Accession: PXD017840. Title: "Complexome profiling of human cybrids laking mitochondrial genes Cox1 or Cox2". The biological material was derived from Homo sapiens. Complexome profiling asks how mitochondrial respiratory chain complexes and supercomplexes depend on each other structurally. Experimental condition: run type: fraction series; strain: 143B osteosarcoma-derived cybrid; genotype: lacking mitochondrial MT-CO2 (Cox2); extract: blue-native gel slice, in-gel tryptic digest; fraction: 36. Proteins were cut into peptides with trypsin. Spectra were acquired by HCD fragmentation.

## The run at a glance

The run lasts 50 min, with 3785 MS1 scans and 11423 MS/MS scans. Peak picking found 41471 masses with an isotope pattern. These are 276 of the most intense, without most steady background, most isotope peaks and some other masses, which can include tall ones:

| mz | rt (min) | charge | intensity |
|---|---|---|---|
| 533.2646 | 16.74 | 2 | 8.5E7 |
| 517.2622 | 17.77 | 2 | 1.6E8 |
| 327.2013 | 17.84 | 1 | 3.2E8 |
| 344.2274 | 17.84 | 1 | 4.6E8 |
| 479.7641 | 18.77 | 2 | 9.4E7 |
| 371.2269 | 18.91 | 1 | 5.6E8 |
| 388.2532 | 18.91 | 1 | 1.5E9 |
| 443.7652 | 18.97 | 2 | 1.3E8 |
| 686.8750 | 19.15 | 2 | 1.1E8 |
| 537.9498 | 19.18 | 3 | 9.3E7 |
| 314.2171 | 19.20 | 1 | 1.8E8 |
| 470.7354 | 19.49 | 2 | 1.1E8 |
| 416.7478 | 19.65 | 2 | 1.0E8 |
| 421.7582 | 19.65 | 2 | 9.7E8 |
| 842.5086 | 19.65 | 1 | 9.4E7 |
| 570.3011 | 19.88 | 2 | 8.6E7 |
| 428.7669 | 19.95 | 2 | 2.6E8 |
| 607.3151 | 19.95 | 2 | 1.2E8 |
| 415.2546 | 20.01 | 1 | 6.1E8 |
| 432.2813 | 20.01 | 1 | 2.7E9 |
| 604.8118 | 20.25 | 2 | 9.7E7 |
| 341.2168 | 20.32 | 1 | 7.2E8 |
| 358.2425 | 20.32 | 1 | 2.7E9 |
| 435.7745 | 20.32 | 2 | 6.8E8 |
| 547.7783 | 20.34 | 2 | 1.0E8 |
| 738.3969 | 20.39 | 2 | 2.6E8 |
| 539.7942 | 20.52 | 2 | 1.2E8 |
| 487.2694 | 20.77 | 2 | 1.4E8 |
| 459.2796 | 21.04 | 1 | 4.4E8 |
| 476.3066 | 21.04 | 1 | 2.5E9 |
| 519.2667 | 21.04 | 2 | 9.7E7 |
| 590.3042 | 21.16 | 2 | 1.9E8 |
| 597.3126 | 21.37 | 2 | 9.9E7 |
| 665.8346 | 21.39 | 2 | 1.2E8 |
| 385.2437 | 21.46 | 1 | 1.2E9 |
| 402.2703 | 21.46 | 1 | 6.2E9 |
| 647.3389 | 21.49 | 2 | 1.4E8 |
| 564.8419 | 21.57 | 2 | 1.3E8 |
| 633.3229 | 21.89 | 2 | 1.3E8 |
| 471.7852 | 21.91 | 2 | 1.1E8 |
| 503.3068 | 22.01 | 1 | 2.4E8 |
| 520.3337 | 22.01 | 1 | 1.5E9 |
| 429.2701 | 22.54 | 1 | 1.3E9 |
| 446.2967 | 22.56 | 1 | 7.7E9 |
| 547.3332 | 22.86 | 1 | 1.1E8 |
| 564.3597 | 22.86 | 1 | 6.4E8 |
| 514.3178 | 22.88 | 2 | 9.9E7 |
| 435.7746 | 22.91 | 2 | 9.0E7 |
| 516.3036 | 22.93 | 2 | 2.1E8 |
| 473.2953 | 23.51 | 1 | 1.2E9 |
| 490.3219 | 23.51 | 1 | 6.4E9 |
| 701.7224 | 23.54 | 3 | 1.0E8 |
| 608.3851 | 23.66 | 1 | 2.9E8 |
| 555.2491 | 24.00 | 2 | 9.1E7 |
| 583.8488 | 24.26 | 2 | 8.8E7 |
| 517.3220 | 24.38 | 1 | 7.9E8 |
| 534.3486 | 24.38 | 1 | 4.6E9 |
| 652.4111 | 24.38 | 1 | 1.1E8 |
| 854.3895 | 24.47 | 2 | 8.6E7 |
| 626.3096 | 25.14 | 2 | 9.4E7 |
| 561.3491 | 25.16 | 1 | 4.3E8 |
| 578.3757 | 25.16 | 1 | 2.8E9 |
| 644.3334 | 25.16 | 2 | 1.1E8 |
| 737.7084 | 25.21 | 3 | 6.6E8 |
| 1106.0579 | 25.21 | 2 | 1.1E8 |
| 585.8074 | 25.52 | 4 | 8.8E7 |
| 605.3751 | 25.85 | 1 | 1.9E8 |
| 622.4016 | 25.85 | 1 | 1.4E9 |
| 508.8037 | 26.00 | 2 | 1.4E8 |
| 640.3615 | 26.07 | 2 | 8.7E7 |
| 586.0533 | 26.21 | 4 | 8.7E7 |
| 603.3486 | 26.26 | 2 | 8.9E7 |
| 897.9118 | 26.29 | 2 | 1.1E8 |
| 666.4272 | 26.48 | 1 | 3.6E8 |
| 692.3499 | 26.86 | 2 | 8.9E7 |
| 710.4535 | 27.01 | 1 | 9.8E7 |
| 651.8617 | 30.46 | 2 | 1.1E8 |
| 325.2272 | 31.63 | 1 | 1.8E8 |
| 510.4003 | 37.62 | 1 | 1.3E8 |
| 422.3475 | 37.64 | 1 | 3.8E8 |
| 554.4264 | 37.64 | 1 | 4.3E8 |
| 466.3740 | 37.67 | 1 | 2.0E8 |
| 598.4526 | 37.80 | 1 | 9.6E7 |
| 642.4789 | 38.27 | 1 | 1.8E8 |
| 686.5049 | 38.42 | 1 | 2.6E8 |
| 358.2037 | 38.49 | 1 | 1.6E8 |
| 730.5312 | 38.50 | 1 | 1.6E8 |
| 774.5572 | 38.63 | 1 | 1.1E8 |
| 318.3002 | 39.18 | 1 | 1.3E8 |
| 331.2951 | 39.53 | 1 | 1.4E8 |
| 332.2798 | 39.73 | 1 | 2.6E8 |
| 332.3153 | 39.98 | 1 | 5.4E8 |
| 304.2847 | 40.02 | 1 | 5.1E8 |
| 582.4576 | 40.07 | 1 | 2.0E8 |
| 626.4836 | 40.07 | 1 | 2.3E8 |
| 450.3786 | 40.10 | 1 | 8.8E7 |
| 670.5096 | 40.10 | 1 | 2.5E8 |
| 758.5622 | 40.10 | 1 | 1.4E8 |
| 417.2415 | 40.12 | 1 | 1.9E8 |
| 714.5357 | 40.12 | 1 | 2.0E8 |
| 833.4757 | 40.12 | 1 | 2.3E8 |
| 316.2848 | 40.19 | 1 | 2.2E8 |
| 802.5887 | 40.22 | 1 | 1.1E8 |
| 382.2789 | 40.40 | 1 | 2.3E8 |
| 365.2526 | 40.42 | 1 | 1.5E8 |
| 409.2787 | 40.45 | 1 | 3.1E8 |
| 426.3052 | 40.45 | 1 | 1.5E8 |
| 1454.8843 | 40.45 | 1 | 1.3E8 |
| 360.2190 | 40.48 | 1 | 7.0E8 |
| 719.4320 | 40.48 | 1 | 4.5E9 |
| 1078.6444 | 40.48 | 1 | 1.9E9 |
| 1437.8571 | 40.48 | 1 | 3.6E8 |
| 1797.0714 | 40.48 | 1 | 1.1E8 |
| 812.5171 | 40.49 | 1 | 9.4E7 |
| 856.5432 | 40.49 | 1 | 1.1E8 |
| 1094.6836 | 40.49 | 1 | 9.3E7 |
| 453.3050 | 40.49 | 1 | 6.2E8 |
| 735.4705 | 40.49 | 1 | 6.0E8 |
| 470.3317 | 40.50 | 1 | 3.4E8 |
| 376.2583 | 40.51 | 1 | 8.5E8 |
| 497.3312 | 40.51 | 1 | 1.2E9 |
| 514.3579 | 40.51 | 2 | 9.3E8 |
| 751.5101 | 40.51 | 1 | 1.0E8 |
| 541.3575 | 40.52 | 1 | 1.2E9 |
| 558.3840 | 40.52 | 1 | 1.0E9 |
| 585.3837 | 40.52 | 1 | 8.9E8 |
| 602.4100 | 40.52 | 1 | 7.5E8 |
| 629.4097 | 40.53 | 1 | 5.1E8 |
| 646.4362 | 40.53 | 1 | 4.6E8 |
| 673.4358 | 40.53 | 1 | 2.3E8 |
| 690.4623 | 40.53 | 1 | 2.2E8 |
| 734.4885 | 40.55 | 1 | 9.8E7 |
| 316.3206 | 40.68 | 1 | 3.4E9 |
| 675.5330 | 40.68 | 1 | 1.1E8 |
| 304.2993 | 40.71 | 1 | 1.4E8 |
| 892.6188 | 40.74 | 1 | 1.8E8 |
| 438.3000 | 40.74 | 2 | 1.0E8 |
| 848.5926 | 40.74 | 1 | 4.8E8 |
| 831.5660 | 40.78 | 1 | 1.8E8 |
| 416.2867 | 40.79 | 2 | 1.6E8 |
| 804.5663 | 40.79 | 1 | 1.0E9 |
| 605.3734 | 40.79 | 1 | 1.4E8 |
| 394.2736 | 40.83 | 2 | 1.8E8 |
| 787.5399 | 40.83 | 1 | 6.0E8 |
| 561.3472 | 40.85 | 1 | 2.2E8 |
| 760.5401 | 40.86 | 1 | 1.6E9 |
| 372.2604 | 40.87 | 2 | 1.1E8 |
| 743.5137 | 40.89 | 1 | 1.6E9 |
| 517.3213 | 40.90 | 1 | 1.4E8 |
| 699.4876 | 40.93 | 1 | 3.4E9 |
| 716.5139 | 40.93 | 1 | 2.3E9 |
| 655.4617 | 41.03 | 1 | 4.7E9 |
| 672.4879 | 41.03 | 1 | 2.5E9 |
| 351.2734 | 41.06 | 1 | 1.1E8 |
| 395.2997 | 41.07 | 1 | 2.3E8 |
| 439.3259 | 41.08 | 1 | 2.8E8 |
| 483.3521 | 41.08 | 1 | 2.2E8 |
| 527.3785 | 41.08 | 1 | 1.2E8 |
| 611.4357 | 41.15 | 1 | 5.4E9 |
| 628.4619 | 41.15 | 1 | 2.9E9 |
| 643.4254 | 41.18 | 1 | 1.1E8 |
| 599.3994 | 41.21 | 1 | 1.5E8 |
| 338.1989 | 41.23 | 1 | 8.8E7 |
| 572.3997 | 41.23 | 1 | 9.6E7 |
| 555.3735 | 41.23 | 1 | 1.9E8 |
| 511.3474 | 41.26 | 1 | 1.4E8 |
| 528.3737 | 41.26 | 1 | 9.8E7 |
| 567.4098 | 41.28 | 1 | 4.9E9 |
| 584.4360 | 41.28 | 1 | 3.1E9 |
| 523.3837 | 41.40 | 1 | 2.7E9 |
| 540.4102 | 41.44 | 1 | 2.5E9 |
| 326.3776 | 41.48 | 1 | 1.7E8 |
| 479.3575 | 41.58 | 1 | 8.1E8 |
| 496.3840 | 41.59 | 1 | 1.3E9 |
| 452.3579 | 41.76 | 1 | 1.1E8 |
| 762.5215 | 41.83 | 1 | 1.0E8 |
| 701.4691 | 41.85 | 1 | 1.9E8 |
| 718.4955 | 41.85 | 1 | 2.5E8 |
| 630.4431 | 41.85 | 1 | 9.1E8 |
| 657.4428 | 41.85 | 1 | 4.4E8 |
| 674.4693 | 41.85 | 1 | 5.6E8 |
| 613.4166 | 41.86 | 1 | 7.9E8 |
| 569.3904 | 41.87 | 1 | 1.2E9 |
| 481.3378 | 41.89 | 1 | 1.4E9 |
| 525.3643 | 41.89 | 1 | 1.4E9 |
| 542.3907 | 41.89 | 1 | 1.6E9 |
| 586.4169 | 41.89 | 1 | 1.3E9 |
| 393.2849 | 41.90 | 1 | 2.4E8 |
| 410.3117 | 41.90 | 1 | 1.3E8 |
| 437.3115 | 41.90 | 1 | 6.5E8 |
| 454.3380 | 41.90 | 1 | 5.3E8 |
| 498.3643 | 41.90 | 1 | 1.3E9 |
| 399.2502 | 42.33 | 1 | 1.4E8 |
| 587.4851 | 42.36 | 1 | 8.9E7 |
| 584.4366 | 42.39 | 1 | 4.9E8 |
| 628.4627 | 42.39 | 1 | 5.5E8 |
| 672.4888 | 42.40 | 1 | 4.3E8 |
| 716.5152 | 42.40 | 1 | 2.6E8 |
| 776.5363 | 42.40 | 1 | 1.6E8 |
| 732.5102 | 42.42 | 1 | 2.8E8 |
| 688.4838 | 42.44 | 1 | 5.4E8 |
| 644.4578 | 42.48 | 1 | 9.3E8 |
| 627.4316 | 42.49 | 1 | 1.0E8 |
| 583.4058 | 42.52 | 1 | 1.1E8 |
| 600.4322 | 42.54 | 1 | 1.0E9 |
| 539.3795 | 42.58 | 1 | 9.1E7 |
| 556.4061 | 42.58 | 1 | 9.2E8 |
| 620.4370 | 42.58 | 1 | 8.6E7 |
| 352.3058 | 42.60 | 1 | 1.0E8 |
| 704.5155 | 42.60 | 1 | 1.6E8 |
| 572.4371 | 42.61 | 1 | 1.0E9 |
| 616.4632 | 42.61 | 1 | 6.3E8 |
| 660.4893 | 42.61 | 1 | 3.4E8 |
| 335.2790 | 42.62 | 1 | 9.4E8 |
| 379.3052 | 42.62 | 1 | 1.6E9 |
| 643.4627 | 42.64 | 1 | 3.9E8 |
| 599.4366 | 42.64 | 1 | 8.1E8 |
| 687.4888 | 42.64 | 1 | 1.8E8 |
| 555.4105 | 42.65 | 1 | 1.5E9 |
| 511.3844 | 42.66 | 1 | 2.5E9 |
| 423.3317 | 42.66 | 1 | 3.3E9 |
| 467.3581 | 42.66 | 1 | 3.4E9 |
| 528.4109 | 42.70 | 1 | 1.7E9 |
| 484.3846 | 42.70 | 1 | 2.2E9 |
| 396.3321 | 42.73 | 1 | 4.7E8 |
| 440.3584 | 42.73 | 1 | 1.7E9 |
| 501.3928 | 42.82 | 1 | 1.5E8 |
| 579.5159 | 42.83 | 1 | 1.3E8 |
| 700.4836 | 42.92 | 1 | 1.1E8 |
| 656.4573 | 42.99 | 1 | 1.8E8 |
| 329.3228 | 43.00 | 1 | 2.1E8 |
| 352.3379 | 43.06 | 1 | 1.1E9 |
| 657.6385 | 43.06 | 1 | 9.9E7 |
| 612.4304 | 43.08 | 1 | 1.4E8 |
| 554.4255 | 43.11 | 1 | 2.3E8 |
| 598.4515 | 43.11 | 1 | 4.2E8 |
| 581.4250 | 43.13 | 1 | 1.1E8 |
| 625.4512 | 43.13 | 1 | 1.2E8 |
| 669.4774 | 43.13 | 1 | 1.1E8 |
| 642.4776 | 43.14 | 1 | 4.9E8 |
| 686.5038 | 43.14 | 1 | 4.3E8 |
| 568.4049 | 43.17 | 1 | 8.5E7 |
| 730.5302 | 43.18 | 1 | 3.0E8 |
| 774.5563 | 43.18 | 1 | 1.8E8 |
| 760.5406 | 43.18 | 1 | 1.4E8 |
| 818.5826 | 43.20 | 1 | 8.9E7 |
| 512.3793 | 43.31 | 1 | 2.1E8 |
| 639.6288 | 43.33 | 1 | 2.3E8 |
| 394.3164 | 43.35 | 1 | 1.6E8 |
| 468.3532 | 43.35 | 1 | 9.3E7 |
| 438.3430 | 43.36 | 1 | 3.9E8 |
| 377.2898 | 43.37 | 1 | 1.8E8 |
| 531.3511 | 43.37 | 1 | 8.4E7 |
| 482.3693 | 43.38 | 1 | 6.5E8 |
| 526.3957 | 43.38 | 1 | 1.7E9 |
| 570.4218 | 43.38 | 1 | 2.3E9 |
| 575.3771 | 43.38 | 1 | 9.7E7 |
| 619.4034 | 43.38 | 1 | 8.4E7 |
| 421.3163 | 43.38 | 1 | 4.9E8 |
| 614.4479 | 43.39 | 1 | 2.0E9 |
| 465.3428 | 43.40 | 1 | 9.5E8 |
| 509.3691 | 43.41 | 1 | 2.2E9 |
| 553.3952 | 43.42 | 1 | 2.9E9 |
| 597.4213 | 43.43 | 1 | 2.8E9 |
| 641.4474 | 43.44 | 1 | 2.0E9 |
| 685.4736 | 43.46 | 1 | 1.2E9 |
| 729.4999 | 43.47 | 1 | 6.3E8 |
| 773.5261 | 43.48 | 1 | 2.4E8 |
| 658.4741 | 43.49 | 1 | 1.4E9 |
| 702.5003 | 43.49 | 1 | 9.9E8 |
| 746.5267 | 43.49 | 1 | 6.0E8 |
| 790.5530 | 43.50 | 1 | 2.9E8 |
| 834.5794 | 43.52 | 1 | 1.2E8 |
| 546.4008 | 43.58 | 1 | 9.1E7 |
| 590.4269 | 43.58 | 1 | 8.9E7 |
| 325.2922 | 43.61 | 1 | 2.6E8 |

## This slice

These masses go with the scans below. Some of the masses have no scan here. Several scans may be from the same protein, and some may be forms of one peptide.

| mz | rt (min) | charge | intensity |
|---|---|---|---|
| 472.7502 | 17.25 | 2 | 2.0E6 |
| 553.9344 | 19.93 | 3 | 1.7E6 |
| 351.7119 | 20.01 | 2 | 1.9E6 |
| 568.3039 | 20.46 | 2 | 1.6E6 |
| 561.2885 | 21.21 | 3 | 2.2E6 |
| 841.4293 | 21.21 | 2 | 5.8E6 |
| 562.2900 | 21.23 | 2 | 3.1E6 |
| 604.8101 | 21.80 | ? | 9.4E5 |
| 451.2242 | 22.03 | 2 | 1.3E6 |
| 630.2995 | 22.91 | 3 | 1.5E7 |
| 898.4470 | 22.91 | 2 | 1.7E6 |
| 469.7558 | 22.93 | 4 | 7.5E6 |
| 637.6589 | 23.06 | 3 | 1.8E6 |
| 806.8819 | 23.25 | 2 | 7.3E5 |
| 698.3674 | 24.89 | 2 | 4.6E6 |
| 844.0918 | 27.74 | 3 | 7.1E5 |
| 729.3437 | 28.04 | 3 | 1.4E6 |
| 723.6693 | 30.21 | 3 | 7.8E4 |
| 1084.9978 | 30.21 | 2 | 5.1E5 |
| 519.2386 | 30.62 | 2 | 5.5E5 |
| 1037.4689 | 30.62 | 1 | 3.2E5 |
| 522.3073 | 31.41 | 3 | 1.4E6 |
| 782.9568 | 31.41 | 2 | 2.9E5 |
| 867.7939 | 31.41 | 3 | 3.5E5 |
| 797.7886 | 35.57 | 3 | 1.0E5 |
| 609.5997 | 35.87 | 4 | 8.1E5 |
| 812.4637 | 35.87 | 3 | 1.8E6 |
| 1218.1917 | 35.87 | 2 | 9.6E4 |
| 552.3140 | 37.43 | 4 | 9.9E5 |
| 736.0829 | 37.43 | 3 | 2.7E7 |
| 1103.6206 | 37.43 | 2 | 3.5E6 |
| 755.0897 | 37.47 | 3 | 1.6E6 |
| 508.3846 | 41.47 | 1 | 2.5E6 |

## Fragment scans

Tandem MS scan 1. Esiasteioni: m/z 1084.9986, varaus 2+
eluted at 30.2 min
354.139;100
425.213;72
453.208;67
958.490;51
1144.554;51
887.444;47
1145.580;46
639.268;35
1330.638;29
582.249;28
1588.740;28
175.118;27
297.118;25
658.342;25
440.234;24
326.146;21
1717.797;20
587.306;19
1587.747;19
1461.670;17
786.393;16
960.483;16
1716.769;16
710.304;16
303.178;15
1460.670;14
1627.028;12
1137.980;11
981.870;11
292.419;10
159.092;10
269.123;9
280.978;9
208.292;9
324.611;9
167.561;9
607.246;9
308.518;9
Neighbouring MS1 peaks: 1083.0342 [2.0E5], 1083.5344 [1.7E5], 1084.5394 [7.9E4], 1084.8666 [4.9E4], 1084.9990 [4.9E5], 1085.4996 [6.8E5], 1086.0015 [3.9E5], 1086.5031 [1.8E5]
Matches:
#1 (-17.03)-QGAGGVEGAEWWATQAFHQR (prob. 99%)
Fragment annotation:
175.12 y1
303.18 y2
440.23 y3
587.31 y4
658.34 y5
786.39 y6
887.44 y7
958.49 y8
1144.55 y9
1330.64 y10
1587.75 y13
1716.77 y14
297.12 b4
354.14 b5
453.21 b6
582.25 b7
639.27 b8
710.30 b9
269.12 a4
326.15 a5
425.21 a6
159.09 imm W
1588.74 y13 M+1

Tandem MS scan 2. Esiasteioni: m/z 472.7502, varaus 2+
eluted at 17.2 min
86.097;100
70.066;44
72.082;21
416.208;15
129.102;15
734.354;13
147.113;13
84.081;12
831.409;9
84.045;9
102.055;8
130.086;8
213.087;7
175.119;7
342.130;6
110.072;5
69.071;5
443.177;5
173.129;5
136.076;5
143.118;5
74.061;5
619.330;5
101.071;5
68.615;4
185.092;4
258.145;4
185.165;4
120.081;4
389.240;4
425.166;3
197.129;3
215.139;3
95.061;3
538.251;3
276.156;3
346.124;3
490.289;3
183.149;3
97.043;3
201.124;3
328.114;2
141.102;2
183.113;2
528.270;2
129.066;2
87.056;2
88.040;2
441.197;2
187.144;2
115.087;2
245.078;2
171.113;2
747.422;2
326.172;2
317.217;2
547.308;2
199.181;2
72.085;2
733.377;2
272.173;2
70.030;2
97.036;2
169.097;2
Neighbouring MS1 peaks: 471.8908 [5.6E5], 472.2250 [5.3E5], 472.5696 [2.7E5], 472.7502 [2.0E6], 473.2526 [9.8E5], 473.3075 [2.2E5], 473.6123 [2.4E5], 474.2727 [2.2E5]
Matches:
#1 IPDETLEK (prob. 99%)
Fragment annotation:
147.11 y1
276.16 y2
389.24 y3
490.29 y4
619.33 y5
734.35 y6
831.41 y7
416.21 y7++
326.17 b3
129.10 y1-H2O
130.09 y1-NH3
258.15 y2-H2O
538.25 b5-H2O
183.15 a2
185.09 internal-PD-CO
187.14 internal-TL-CO
197.13 internal-TL-H2O
213.09 internal-PD
215.14 internal-TL
245.08 internal-DE
328.11 internal-DET-H2O
342.13 internal-PDE
346.12 internal-DET
443.18 internal-PDET
70.07 imm P
74.06 imm T
84.05 imm E-H2O
84.08 imm K-NH3
86.10 imm L/I
88.04 imm D
102.06 imm E

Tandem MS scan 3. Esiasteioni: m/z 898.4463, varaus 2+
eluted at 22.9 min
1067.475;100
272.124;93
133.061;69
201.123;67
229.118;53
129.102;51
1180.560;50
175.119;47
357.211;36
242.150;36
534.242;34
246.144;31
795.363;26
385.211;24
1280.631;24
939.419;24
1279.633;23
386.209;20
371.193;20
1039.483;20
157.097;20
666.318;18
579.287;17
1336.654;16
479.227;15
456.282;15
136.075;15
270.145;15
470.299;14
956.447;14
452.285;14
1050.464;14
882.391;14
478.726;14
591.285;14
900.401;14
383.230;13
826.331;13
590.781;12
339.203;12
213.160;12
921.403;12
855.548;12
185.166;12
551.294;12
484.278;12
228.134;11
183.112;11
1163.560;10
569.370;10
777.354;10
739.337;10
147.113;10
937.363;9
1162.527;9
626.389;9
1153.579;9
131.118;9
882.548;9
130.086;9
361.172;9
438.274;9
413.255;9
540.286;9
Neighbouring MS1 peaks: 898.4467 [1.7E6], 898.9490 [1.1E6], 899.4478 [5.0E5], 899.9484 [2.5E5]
Matches:
#1 IQAEHSESGQLVGVDLN (prob. 99%)
Fragment annotation:
133.06 y1
246.14 y2
361.17 y3
242.15 b2
579.29 b5
666.32 b6
795.36 b7
882.39 b8
939.42 b9
1067.48 b10
534.24 b10++
1180.56 b11
590.78 b11++
1279.63 b12
1336.65 b13
228.13 y2-H2O
229.12 y2-NH3
777.35 b7-H2O
921.40 b9-H2O
1050.46 b10-NH3
551.29 a5
1039.48 a10
129.10 internal-VG-CO
157.10 internal-VG
185.17 internal-LV-CO
213.16 internal-LV
272.12 internal-GVD
371.19 internal-VGVD
385.21 internal-GVDL
591.29 b11++ M+1
1280.63 b12 M+1

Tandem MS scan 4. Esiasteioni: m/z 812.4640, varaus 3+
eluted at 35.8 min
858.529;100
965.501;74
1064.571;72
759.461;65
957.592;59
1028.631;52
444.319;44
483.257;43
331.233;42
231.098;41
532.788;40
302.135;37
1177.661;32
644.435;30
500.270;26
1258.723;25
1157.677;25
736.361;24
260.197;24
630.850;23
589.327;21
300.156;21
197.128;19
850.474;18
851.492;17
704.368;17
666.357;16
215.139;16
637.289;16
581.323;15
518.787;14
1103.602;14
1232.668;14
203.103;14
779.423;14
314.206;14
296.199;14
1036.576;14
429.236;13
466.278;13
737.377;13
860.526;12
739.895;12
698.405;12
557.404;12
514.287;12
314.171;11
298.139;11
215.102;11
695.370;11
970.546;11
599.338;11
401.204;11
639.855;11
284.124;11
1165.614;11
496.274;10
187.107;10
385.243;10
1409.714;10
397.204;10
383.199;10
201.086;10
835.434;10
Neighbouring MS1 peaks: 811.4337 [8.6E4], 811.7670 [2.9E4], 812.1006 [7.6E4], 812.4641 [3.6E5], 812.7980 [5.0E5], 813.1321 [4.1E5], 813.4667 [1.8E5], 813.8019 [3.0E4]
Matches:
#1 TKVHAELADVLTEAVVDSILAIK (prob. 99%)
Fragment annotation:
260.20 y2
331.23 y3
444.32 y4
557.40 y5
644.44 y6
759.46 y7
858.53 y8
957.59 y9
1028.63 y10
1157.68 y11
1258.72 y12
1103.60 y21++
466.28 b4
666.36 b6
850.47 b8
965.50 b9
483.26 b9++
1064.57 b10
532.79 b10++
1177.66 b11
589.33 b11++
639.86 b12++
704.37 b13++
739.90 b14++
314.21 y3-NH3
630.85 b12-H2O++
695.37 b13-H2O++
1036.58 a10
187.11 internal-DV-CO
197.13 internal-LT-H2O
201.09 internal-AE
203.10 internal-TE-CO
215.10 internal-DV
215.14 internal-LT
231.10 internal-TE
284.12 internal-TEA-H2O
300.16 internal-LAD
302.14 internal-TEA
314.17 internal-AEL
385.24 internal-SILA
401.20 internal-TEAV
429.24 internal-DVLT

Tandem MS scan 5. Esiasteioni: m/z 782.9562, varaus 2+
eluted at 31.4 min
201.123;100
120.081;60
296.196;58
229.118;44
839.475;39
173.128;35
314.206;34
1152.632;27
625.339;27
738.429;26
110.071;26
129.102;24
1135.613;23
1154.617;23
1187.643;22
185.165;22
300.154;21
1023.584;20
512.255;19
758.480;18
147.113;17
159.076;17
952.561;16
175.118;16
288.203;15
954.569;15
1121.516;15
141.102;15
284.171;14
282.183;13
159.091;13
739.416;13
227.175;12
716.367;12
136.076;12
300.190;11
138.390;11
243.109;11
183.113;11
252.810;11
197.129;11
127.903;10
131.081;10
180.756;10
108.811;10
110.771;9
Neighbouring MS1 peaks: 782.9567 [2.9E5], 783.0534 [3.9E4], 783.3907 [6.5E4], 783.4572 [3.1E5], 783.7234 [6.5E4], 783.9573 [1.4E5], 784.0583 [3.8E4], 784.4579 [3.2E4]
Matches:
#1 ISIVEALTLLNNHK (prob. 99%)
Fragment annotation:
147.11 y1
284.17 y2
512.26 y4
625.34 y5
738.43 y6
839.48 y7
952.56 y8
1023.58 y9
1152.63 y10
201.12 b2
314.21 b3
129.10 y1-H2O
1135.61 y10-NH3
183.11 b2-H2O
296.20 b3-H2O
173.13 a2
227.18 internal-LL
229.12 internal-VE
282.18 internal-SIV-H2O
300.15 internal-VEA
300.19 internal-SIV
110.07 imm H

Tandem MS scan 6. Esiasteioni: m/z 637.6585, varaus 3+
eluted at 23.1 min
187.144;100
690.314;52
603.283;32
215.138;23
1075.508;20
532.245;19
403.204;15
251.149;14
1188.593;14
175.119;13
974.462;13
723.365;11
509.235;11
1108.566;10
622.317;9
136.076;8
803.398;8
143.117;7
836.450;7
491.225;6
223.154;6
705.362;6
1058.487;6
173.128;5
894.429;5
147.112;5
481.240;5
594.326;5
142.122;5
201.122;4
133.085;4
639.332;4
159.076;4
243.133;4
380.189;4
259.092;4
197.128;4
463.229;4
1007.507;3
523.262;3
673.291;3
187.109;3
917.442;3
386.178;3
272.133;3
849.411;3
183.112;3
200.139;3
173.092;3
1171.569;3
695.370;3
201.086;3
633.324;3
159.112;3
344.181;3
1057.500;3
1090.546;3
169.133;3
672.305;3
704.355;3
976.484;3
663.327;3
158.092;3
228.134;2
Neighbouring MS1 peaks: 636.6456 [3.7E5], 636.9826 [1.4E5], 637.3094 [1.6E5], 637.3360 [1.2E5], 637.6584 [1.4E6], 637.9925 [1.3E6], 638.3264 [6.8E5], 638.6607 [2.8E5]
Matches:
#1 TLEELHLTGNLSAENNR (prob. 99%)
Fragment annotation:
175.12 y1
403.20 y3
532.25 y4
603.28 y5
690.31 y6
803.40 y7
917.44 y8
974.46 y9
1075.51 y10
1188.59 y11
663.33 y12++
523.26 y14+++
215.14 b2
344.18 b3
723.37 b6
836.45 b7
1108.57 b10
158.09 y1-NH3
272.13 y2-NH3
386.18 y3-NH3
672.31 y6-H2O
673.29 y6-NH3
1057.50 y10-H2O
1058.49 y10-NH3
1171.57 y11-NH3
197.13 b2-H2O
1090.55 b10-H2O
187.14 a2
695.37 a6
159.08 internal-TG
173.09 internal-AE-CO
173.13 internal-LS-CO
183.11 internal-LS-H2O
200.14 internal-NL-CO
201.09 internal-AE
201.12 internal-LS
223.15 internal-LH-CO
228.13 internal-NL
243.13 internal-LE
251.15 internal-LH
259.09 internal-EE
380.19 internal-ELH
509.24 internal-EELH

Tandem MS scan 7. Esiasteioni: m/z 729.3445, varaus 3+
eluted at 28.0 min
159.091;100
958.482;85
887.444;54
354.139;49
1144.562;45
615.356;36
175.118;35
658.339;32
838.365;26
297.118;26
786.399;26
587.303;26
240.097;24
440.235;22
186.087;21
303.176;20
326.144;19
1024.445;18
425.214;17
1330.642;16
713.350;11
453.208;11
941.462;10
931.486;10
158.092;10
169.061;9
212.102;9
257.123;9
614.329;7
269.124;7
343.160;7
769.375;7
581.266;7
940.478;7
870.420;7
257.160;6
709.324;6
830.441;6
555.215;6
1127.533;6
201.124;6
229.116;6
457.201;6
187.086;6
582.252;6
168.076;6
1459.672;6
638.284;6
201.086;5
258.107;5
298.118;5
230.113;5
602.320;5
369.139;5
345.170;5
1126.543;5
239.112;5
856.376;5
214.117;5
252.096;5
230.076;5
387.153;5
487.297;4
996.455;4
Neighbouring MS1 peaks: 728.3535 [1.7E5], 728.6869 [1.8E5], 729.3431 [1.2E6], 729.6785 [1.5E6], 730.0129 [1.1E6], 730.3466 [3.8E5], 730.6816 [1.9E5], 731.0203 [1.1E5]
Compared with scan 1, the neutral mass is about 17.03 Da heavier. Shared peaks include that scan's y3, y4, y5, y6, y7, y8, y9 and y10.
Matches:
#1 QGAGGVEGAEWWATQAFHQR (prob. 99%)
Fragment annotation:
175.12 y1
303.18 y2
440.24 y3
587.30 y4
658.34 y5
786.40 y6
887.44 y7
958.48 y8
1144.56 y9
1330.64 y10
1459.67 y11
186.09 b2
257.12 b3
856.38 b10
769.38 y6-NH3
870.42 y7-NH3
940.48 y8-H2O
941.46 y8-NH3
1126.54 y9-H2O
1127.53 y9-NH3
168.08 b2-H2O
169.06 b2-NH3
239.11 b3-H2O
240.10 b3-NH3
297.12 b4-NH3
354.14 b5-NH3
453.21 b6-NH3
581.27 b7-H2O
582.25 b7-NH3
638.28 b8-H2O
709.32 b9-H2O
838.37 b10-H2O
1024.45 b11-H2O
158.09 a2
201.09 internal-AE
201.12 internal-VE-CO
212.10 internal-TQ-H2O
214.12 internal-GGV
229.12 internal-VE
230.11 internal-TQ
258.11 internal-EGA
343.16 internal-GGVE
387.15 internal-EGAE
159.09 imm W

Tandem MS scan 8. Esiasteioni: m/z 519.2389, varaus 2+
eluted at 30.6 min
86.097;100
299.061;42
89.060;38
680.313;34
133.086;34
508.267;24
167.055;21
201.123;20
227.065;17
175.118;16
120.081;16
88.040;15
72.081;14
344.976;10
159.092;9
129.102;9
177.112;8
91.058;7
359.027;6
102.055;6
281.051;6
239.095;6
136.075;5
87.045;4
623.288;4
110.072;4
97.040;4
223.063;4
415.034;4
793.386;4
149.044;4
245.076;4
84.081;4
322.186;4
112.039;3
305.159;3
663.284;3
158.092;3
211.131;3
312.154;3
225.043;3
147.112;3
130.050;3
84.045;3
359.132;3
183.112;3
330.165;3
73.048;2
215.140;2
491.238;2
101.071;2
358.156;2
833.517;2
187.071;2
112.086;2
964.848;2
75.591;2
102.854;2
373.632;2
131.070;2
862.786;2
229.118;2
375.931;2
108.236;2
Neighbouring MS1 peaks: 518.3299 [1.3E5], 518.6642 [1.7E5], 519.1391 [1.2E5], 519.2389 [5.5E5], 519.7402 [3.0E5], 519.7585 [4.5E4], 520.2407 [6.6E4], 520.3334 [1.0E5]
Matches:
#1 (+42.01)-SDIGDWFR (prob. 99%)
Fragment annotation:
175.12 y1
322.19 y2
508.27 y3
623.29 y4
312.15 y4++
680.31 y5
793.39 y6
130.05 b1
245.08 b2
358.16 b3
158.09 y1-NH3
305.16 y2-NH3
491.24 y3-NH3
663.28 y5-NH3
227.07 b2-H2O
102.06 a1
330.17 a3
201.12 internal-DI-CO
229.12 internal-DI
359.13 internal-GDW
86.10 imm L/I
88.04 imm D
112.09 imm R-NH3
120.08 imm F
159.09 imm W

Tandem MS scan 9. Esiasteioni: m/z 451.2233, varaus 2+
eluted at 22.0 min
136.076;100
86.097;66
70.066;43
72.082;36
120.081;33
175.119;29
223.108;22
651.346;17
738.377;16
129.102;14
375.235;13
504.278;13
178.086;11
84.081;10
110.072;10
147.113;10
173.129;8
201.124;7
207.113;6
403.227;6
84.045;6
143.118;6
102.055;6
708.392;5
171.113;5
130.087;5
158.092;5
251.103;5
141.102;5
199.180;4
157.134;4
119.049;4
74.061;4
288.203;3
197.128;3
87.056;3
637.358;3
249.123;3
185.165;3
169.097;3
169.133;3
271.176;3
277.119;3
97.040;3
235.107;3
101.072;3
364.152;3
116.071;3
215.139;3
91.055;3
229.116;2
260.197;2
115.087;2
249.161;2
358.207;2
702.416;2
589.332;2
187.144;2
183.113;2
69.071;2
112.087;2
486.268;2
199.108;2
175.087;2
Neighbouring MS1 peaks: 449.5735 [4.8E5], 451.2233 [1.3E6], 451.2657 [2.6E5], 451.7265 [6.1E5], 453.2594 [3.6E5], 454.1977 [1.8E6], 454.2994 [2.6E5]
Matches:
#1 YSFESIR (prob. 99%)
Fragment annotation:
175.12 y1
288.20 y2
375.24 y3
504.28 y4
651.35 y5
738.38 y6
251.10 b2
158.09 y1-NH3
271.18 y2-NH3
358.21 y3-NH3
486.27 y4-H2O
223.11 a2
173.13 internal-SI-CO
183.11 internal-SI-H2O
201.12 internal-SI
207.11 internal-SF-CO
235.11 internal-SF
249.12 internal-FE-CO
277.12 internal-FE
364.15 internal-SFE
84.05 imm E-H2O
86.10 imm L/I
102.06 imm E
112.09 imm R-NH3
120.08 imm F
136.08 imm Y

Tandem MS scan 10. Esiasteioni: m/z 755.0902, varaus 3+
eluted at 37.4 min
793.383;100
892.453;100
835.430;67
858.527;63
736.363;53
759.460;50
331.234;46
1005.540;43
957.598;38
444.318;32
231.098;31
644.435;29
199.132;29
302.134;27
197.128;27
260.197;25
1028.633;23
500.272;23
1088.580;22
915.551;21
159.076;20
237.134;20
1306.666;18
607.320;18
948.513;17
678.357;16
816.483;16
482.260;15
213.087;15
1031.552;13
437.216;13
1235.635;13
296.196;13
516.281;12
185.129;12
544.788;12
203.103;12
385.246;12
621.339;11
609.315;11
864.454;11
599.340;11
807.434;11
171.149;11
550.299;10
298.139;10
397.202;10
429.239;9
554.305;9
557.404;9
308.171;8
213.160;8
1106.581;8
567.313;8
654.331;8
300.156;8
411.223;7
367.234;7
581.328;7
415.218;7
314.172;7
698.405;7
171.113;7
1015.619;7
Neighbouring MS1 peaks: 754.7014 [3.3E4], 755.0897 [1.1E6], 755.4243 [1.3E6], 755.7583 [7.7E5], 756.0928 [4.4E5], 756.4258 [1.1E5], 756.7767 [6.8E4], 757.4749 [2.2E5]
Matches: unidentified

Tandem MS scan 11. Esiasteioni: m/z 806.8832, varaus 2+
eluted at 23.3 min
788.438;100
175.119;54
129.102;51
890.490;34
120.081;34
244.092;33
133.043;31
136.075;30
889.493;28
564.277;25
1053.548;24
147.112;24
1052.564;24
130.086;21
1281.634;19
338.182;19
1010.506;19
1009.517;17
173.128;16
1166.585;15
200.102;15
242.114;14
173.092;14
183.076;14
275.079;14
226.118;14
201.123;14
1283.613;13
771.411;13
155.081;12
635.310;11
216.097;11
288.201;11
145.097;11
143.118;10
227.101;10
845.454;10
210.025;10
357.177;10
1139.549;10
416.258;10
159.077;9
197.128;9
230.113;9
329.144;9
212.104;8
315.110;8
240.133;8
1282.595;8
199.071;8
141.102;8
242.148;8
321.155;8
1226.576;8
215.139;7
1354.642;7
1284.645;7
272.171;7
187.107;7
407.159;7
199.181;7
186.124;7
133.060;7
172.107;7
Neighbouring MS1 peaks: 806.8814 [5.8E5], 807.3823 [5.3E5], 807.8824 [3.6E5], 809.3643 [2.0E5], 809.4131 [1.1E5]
Matches:
#1 ATC(+57.02)NNYTPQFQLR (prob. 90%)
Fragment annotation:
175.12 y1
288.20 y2
416.26 y3
788.44 y6
889.49 y7
1052.56 y8
1166.59 y9
173.09 b2
771.41 y6-NH3
155.08 b2-H2O
315.11 b3-H2O
145.10 a2
120.08 imm F
133.04 imm C(cam)
136.08 imm Y

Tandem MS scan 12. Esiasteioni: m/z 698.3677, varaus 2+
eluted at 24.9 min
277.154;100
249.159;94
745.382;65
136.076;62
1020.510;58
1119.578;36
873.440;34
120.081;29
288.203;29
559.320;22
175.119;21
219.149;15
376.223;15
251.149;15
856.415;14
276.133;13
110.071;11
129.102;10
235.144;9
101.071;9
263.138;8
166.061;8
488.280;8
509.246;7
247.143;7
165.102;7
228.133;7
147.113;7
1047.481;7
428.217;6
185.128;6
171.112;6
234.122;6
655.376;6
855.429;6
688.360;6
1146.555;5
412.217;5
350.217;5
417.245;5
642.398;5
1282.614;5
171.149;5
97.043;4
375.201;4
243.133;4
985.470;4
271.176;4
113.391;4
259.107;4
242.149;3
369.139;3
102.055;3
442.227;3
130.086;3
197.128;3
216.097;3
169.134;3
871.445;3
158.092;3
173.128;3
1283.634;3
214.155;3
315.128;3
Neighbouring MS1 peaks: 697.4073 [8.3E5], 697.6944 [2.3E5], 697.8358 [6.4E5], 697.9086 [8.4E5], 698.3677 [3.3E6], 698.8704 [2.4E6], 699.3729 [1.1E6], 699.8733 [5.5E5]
Matches:
#1 IYVFQGEAAEIR (prob. 99%)
Fragment annotation:
175.12 y1
288.20 y2
417.25 y3
488.28 y4
559.32 y5
688.36 y6
745.38 y7
873.44 y8
1020.51 y9
1119.58 y10
277.15 b2
376.22 b3
158.09 y1-NH3
271.18 y2-NH3
855.43 y8-H2O
856.42 y8-NH3
428.22 y8-H2O++
249.16 a2
219.15 internal-VF-CO
235.14 internal-YV-CO
243.13 internal-EI
247.14 internal-VF
263.14 internal-YV
276.13 internal-FQ
315.13 internal-QGE
375.20 internal-VFQ
101.07 imm Q
102.06 imm E
120.08 imm F
136.08 imm Y

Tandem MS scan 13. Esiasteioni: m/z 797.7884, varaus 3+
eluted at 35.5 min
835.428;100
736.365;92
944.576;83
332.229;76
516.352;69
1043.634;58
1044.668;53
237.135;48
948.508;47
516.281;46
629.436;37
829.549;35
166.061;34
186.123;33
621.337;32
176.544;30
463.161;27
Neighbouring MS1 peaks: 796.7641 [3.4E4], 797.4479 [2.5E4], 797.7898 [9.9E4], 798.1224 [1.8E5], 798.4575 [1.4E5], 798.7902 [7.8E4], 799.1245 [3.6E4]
Matches:
#1 VHAELADVLTEAVVDSILAIK(+57.02)K (prob. 55%)
#2 VHAELADVLTEAVVDSILAIKK(+57.02) (prob. 20%)
Fragment annotation for the leading candidate:
332.23 y2
516.35 y4
629.44 y5
829.55 y7
944.58 y8
1043.63 y9
237.14 b2
621.34 b6
736.37 b7
835.43 b8
948.51 b9
516.28 b10-H2O++

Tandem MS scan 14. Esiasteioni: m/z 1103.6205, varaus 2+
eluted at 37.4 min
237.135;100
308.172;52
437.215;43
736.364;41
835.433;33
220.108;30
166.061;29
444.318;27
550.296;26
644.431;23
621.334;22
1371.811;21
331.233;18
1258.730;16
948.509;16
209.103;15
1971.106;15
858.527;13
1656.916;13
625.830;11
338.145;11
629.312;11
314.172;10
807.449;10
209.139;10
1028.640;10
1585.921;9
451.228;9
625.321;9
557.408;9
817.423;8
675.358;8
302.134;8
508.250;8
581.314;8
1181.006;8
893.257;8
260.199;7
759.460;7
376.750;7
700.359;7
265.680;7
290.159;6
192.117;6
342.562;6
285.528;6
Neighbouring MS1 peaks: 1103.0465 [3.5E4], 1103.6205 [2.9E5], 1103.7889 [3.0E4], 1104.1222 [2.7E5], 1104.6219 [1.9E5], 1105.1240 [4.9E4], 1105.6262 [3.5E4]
Relative to scan 4, the neutral mass is about 229.14 Da lighter. The peaks in common include that scan's y3, y4, y5, y6, y7, y8, y10 and y12. Shifted by that mass: that scan's b4 to 237.14 (b2 here), b6 to 437.22 (b4 here), b8 to 621.33 (b6 here), b9 to 736.36 (b7 here), b10 to 835.43 (b8 here).
Matches:
#1 VHAELADVLTEAVVDSILAIK (prob. 99%)
Fragment annotation:
260.20 y2
331.23 y3
444.32 y4
557.41 y5
644.43 y6
759.46 y7
858.53 y8
1028.64 y10
1258.73 y12
1371.81 y13
1585.92 y15
1656.92 y16
237.14 b2
308.17 b3
437.22 b4
550.30 b5
621.33 b6
736.36 b7
835.43 b8
948.51 b9
625.32 b12++
290.16 b3-H2O
817.42 b8-H2O
209.14 a2
209.10 internal-HA
302.13 internal-TEA
314.17 internal-AEL
338.15 internal-HAE
451.23 internal-HAEL

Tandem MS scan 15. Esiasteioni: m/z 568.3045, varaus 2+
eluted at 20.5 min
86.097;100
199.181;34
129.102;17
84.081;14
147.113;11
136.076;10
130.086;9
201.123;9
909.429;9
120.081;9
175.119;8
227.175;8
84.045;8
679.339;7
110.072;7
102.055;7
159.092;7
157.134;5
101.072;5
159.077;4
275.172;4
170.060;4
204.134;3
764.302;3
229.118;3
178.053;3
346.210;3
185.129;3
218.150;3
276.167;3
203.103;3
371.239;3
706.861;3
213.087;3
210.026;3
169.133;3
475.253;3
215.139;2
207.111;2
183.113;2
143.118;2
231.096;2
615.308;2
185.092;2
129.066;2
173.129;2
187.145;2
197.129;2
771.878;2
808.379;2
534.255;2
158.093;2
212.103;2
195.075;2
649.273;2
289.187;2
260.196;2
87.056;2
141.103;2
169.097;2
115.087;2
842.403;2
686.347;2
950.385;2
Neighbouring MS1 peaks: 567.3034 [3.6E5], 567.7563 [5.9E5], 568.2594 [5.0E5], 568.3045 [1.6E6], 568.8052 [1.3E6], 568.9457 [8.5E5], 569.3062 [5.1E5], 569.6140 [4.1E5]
Matches:
#1 IITEGFE(+57.02)AAK (prob. 70%)
Fragment annotation:
147.11 y1
218.15 y2
289.19 y3
475.25 y4
679.34 y6
808.38 y7
909.43 y8
227.18 b2
129.10 y1-H2O
130.09 y1-NH3
201.12 y2-NH3
199.18 a2
187.15 internal-IT-CO
197.13 internal-IT-H2O
203.10 internal-TE-CO
213.09 internal-TE-H2O
215.14 internal-IT
231.10 internal-TE
84.05 imm E-H2O
84.08 imm K-NH3
86.10 imm L/I
102.06 imm E
120.08 imm F

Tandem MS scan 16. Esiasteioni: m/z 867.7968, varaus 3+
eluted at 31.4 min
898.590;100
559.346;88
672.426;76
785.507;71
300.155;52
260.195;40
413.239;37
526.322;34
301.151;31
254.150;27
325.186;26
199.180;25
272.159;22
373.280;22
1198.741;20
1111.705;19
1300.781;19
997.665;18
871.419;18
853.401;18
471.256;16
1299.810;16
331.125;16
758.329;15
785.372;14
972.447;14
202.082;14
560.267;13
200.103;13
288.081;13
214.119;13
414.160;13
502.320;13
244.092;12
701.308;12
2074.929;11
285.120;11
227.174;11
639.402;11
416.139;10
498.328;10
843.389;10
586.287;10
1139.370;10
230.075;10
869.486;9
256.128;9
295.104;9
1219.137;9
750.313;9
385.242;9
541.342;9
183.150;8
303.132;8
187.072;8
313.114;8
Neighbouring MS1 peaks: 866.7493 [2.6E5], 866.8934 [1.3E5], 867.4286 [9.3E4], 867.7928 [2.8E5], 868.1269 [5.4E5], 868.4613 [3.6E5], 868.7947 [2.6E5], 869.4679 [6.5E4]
Matches:
#1 VATAQDD(+57.02)ITGDGTTSNVLIIGELLK (prob. 60%)
#2 VATAQD(+57.02)DITGDGTTSNVLIIGELLK (prob. 10%)
Fragment annotation for the leading candidate:
260.20 y2
373.28 y3
502.32 y4
559.35 y5
672.43 y6
785.51 y7
898.59 y8
997.67 y9
1111.71 y10
1198.74 y11
1299.81 y12
272.16 b3
471.26 b5
586.29 b6
758.33 b7
871.42 b8
972.45 b9
541.34 y5-H2O
254.15 b3-H2O
325.19 b4-H2O
853.40 b8-H2O
187.07 internal-GE
199.18 internal-LI-CO
200.10 internal-AQ
202.08 internal-SN
214.12 internal-NV
227.17 internal-LI
230.08 internal-GDG
244.09 internal-QD
285.12 internal-TSN-H2O
288.08 internal-DD(+57.02)
300.16 internal-IGE
301.15 internal-TAQ
303.13 internal-TSN
331.13 internal-TGDG
413.24 internal-IIGE
416.14 internal-QDD(+57.02)

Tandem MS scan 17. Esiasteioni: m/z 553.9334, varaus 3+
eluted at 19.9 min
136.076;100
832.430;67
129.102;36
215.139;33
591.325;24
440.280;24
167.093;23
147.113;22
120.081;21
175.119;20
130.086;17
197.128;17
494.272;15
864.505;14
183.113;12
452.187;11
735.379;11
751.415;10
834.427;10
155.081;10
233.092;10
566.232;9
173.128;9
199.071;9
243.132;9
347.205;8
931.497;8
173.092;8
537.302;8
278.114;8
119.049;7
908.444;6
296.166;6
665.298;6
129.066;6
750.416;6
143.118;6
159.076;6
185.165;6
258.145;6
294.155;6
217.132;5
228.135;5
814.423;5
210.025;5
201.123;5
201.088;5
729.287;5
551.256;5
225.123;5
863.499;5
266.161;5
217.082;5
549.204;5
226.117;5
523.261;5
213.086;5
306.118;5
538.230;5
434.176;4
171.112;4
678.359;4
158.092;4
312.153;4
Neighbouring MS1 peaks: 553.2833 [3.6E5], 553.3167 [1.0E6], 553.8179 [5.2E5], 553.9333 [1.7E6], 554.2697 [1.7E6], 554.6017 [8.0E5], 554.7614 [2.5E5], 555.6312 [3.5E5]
Matches:
#1 YNEQH(+57.02)VPGSPFTAR (prob. 30%)
#2 (+57.02)-YNEQHVPGSPFTAR (prob. 25%)
#3 YNE(+57.02)QHVPGSPFTAR (prob. 15%)
Fragment annotation for the leading candidate:
175.12 y1
347.21 y3
494.27 y4
591.33 y5
296.17 y5++
678.36 y6
735.38 y7
832.43 y8
931.50 y9
278.11 b2
729.29 b5
158.09 y1-NH3
814.42 y8-H2O
155.08 internal-PG
173.09 internal-TA
197.13 internal-VP
266.16 internal-H(+57.02)V-CO
294.16 internal-H(+57.02)V
434.18 internal-EQH(+57.02)-H2O
452.19 internal-EQH(+57.02)
551.26 internal-EQH(+57.02)V
566.23 internal-NEQH(+57.02)
120.08 imm F
136.08 imm Y

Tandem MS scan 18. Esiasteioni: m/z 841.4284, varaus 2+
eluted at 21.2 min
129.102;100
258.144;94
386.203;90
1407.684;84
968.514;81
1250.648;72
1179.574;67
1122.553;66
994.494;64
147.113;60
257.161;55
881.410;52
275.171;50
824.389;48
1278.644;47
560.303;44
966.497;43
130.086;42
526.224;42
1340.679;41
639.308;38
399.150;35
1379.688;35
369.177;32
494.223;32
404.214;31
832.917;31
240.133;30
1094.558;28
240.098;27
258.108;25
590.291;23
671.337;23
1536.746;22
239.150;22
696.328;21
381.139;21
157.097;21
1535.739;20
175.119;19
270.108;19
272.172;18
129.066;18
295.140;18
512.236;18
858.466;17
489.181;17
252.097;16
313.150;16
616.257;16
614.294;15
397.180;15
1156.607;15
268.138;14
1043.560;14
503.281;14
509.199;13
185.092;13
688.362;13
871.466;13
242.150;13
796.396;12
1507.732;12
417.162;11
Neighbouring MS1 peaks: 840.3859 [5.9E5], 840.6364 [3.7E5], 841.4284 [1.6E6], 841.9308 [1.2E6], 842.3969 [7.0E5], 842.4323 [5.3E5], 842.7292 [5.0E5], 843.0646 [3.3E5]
Matches:
#1 (-17.03)-QREELGQGLQGVEQK (prob. 99%)
Fragment annotation:
147.11 y1
275.17 y2
404.21 y3
503.28 y4
560.30 y5
688.36 y6
858.47 y8
268.14 b2
397.18 b3
526.22 b4
639.31 b5
696.33 b6
824.39 b7
881.41 b8
994.49 b9
1122.55 b10
1179.57 b11
590.29 b11++
1278.64 b12
1407.68 b13
1535.74 b14
129.10 y1-H2O
130.09 y1-NH3
257.16 y2-H2O
258.14 y2-NH3
386.20 y3-H2O
671.34 y6-NH3
968.51 y9-H2O
509.20 b4-NH3
796.40 a7
966.50 a9
1094.56 a10
1250.65 a12
1379.69 a13
832.92 p-NH3++
157.10 internal-GV
240.10 internal-EQ-H2O
242.15 internal-LQ
258.11 internal-EQ
1536.75 b14 M+1

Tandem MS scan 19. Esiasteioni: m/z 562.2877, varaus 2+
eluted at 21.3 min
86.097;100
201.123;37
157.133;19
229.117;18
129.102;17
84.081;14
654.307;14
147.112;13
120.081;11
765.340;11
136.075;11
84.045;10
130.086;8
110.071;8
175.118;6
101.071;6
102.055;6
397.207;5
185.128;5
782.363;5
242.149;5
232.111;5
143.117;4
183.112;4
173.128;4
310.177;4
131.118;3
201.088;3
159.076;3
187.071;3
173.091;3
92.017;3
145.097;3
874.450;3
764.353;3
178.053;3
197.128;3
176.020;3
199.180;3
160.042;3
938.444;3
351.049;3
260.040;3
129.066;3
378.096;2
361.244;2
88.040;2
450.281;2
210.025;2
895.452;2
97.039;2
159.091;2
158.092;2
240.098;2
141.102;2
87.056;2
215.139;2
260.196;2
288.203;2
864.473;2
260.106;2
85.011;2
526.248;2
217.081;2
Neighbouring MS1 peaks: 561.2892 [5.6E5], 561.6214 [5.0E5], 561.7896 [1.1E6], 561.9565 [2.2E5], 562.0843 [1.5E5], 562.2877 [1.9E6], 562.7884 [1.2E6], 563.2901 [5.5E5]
Matches:
#1 DLIQGAESYK (prob. 99%)
Fragment annotation:
147.11 y1
310.18 y2
397.21 y3
526.25 y4
654.31 y6
782.36 y7
895.45 y8
229.12 b2
129.10 y1-H2O
130.09 y1-NH3
764.35 y7-H2O
765.34 y7-NH3
88.04 a1
201.12 a2
129.07 internal-GA
173.09 internal-AE-CO
201.09 internal-AE
217.08 internal-ES
242.15 internal-IQ
84.05 imm E-H2O
84.08 imm K-NH3
86.10 imm L/I
101.07 imm Q
102.06 imm E
136.08 imm Y

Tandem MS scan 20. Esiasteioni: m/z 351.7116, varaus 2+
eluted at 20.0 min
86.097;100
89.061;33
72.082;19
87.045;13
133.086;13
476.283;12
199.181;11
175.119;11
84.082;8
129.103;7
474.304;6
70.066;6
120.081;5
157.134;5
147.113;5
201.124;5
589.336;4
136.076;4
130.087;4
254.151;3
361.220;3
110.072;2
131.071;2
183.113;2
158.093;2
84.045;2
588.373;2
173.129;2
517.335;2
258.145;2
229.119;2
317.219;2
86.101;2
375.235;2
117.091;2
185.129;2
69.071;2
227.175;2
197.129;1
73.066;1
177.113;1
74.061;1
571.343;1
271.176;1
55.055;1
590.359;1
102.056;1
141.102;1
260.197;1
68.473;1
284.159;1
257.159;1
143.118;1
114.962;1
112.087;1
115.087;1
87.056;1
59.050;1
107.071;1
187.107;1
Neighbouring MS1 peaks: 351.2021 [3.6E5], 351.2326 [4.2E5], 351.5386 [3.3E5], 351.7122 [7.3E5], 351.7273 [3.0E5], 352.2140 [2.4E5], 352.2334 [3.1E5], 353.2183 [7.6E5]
Matches:
#1 SIGALNK (prob. 60%)
Fragment annotation:
147.11 y1
201.12 b2
258.15 b3
129.10 y1-H2O
130.09 y1-NH3
183.11 b2-H2O
173.13 a2
84.08 imm K-NH3
86.10 imm L/I
87.06 imm N

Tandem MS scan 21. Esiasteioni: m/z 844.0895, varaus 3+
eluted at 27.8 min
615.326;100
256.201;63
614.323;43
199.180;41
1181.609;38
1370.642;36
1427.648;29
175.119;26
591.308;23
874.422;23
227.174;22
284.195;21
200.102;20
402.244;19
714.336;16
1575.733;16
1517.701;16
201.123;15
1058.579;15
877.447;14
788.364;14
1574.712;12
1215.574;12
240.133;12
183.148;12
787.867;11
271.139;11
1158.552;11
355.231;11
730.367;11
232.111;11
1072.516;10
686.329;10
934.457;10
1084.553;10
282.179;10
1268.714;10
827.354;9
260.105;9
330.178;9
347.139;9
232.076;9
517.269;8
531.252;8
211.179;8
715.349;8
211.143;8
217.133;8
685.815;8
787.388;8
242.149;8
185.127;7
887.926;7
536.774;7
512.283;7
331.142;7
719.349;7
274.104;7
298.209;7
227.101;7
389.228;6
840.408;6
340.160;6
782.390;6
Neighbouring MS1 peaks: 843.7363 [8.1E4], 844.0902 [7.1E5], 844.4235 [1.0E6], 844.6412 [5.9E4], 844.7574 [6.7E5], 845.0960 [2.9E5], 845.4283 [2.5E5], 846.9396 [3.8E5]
Matches:
#1 LIAQAC(+57.02)VSIFPDSGH(+57.02)FNVDNIR (prob. 30%)
#2 LIAQAC(+57.02)VSIFPD(+57.02)SGHFNVDNIR (prob. 5%)
Fragment annotation for the leading candidate:
175.12 y1
402.24 y3
517.27 y4
730.37 y6
877.45 y7
1215.57 y10
1427.65 y12
714.34 y12++
1574.71 y13
787.87 y13++
887.93 y15++
227.17 b2
298.21 b3
199.18 a2
271.14 internal-AQA
331.14 internal-AC(+57.02)V
347.14 internal-C(+57.02)VS
788.36 y13++ M+1

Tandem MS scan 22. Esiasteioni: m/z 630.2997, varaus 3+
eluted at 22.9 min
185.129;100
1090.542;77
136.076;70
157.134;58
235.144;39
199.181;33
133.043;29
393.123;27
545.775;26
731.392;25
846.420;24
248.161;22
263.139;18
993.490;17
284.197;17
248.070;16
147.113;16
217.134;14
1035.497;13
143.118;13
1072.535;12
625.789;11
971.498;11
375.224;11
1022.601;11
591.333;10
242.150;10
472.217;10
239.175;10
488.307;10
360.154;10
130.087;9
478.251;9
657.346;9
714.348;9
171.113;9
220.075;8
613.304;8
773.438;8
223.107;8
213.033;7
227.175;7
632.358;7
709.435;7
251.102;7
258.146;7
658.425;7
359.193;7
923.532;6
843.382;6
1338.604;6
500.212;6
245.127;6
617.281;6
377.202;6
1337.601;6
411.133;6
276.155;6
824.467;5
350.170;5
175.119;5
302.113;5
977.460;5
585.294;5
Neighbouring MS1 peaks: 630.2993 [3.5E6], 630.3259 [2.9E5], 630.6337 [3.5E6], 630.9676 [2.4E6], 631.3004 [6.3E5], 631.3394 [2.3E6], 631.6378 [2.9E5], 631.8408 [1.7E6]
Matches:
#1 IAVYSC(+57.02)PFD(+57.02)GMITETK (prob. 25%)
Fragment annotation:
147.11 y1
248.16 y2
377.20 y3
478.25 y4
591.33 y5
185.13 b2
284.20 b3
130.09 y1-NH3
359.19 y3-H2O
157.13 a2
350.17 internal-VYS
393.12 internal-YSC(+57.02)-H2O
411.13 internal-YSC(+57.02)
133.04 imm C(cam)
136.08 imm Y

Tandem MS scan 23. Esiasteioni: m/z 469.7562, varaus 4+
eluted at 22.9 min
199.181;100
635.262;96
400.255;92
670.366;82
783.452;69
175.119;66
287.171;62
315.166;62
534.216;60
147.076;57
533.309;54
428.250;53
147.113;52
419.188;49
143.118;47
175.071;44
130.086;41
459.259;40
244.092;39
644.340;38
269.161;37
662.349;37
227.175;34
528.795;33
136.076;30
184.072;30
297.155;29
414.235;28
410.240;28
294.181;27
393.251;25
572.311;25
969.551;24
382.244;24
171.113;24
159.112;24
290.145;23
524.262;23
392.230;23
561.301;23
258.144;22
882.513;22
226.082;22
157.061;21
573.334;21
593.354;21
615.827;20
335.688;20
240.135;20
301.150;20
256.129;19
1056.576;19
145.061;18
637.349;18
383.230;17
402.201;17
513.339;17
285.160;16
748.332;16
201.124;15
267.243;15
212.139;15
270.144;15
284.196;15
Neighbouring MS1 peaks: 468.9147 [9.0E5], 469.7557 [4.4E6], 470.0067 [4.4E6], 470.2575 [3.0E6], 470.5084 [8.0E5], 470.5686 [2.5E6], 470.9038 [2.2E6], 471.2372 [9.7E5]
Matches:
#1 ILGSGISSSSVLH(+57.02)GMVFK (prob. 20%)
#2 (+57.02)-ILGSGISSSSVLHGMVFK (prob. 10%)
Fragment annotation for the leading candidate:
147.11 y1
294.18 y2
393.25 y3
227.18 b2
284.20 b3
428.25 b5
130.09 y1-NH3
1056.58 y9-H2O
410.24 b5-H2O
199.18 a2
400.26 a5
240.14 internal-LGS-H2O
258.14 internal-LGS
315.17 internal-LGSG

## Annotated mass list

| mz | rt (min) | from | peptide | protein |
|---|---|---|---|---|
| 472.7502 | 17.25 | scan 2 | IPDETLEK | ACAD9 |
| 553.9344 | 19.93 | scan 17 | YNEQH(+57.02)VPGSPFTAR (only a guess) | FLNA, if the peptide is right |
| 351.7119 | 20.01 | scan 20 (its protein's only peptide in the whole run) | SIGALNK (uncertain) | KCNN2 (or a close relative), if the peptide is right (rests on one peptide) |
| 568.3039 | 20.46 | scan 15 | IITEGFE(+57.02)AAK (uncertain) | CCT6A, if the peptide is right |
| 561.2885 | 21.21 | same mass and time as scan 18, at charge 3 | (-17.03)-QREELGQGLQGVEQK | CKAP4 |
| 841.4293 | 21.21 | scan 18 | (-17.03)-QREELGQGLQGVEQK | CKAP4 |
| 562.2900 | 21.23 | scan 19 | DLIQGAESYK | GCC2 |
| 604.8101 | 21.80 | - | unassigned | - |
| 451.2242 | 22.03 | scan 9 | YSFESIR | LRRC8A |
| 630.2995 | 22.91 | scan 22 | IAVYSC(+57.02)PFD(+57.02)GMITETK (only a guess) | CCT8, if the peptide is right |
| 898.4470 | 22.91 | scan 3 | IQAEHSESGQLVGVDLN | CCT6A |
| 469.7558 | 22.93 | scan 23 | ILGSGISSSSVLH(+57.02)GMVFK (only a guess) | CCT8, if the peptide is right |
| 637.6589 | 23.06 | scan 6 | TLEELHLTGNLSAENNR | LRRC8A |
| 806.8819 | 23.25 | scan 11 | ATC(+57.02)NNYTPQFQLR | - |
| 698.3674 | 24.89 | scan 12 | IYVFQGEAAEIR | CSPG4 |
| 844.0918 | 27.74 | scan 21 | LIAQAC(+57.02)VSIFPDSGH(+57.02)FNVDNIR (only a guess) | CCT8, if the peptide is right |
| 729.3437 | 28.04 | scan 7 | QGAGGVEGAEWWATQAFHQR | CSPG4 |
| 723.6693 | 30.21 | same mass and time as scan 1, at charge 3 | (-17.03)-QGAGGVEGAEWWATQAFHQR | CSPG4 |
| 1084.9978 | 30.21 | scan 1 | (-17.03)-QGAGGVEGAEWWATQAFHQR | CSPG4 |
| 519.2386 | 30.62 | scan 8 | (+42.01)-SDIGDWFR | DERL1 |
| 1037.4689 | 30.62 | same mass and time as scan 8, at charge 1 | (+42.01)-SDIGDWFR | DERL1 |
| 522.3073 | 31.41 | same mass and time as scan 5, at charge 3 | ISIVEALTLLNNHK | NDUFAF4 |
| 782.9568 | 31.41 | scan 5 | ISIVEALTLLNNHK | NDUFAF4 |
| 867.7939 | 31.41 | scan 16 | VATAQDD(+57.02)ITGDGTTSNVLIIGELLK (uncertain) | CCT6A, if the peptide is right |
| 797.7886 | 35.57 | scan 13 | VHAELADVLTEAVVDSILAIK(+57.02)K (uncertain) | CCT6A, if the peptide is right |
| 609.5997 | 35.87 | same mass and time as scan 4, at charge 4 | TKVHAELADVLTEAVVDSILAIK | CCT6A |
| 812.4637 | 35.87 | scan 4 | TKVHAELADVLTEAVVDSILAIK | CCT6A |
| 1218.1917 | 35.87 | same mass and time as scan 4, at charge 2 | TKVHAELADVLTEAVVDSILAIK | CCT6A |
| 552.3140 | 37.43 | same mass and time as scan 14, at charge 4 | VHAELADVLTEAVVDSILAIK | CCT6A |
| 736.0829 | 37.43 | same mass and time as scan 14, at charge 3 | VHAELADVLTEAVVDSILAIK | CCT6A |
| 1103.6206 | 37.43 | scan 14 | VHAELADVLTEAVVDSILAIK | CCT6A |
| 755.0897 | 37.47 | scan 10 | unassigned | - |
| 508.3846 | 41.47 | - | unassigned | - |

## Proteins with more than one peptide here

- Scans 1, 7 and 12: 2 peptides of Chondroitin sulfate proteoglycan 4 (CSPG4, Q6UVK1). These scans cover residues 715-734 and 1247-1258 of its 2322 residues.
- Scans 3, 4 and 14: 3 peptides of T-complex protein 1 subunit zeta (CCT6A, P40227). These scans cover residues 158-180 and 466-482 of its 531 residues. Scans 13, 15 and 16 may belong here too.
- Scans 6 and 9: 2 peptides of Volume-regulated anion channel subunit LRRC8A (LRRC8A, Q8IWT6). These scans cover residues 351-357 and 517-533 of its 810 residues.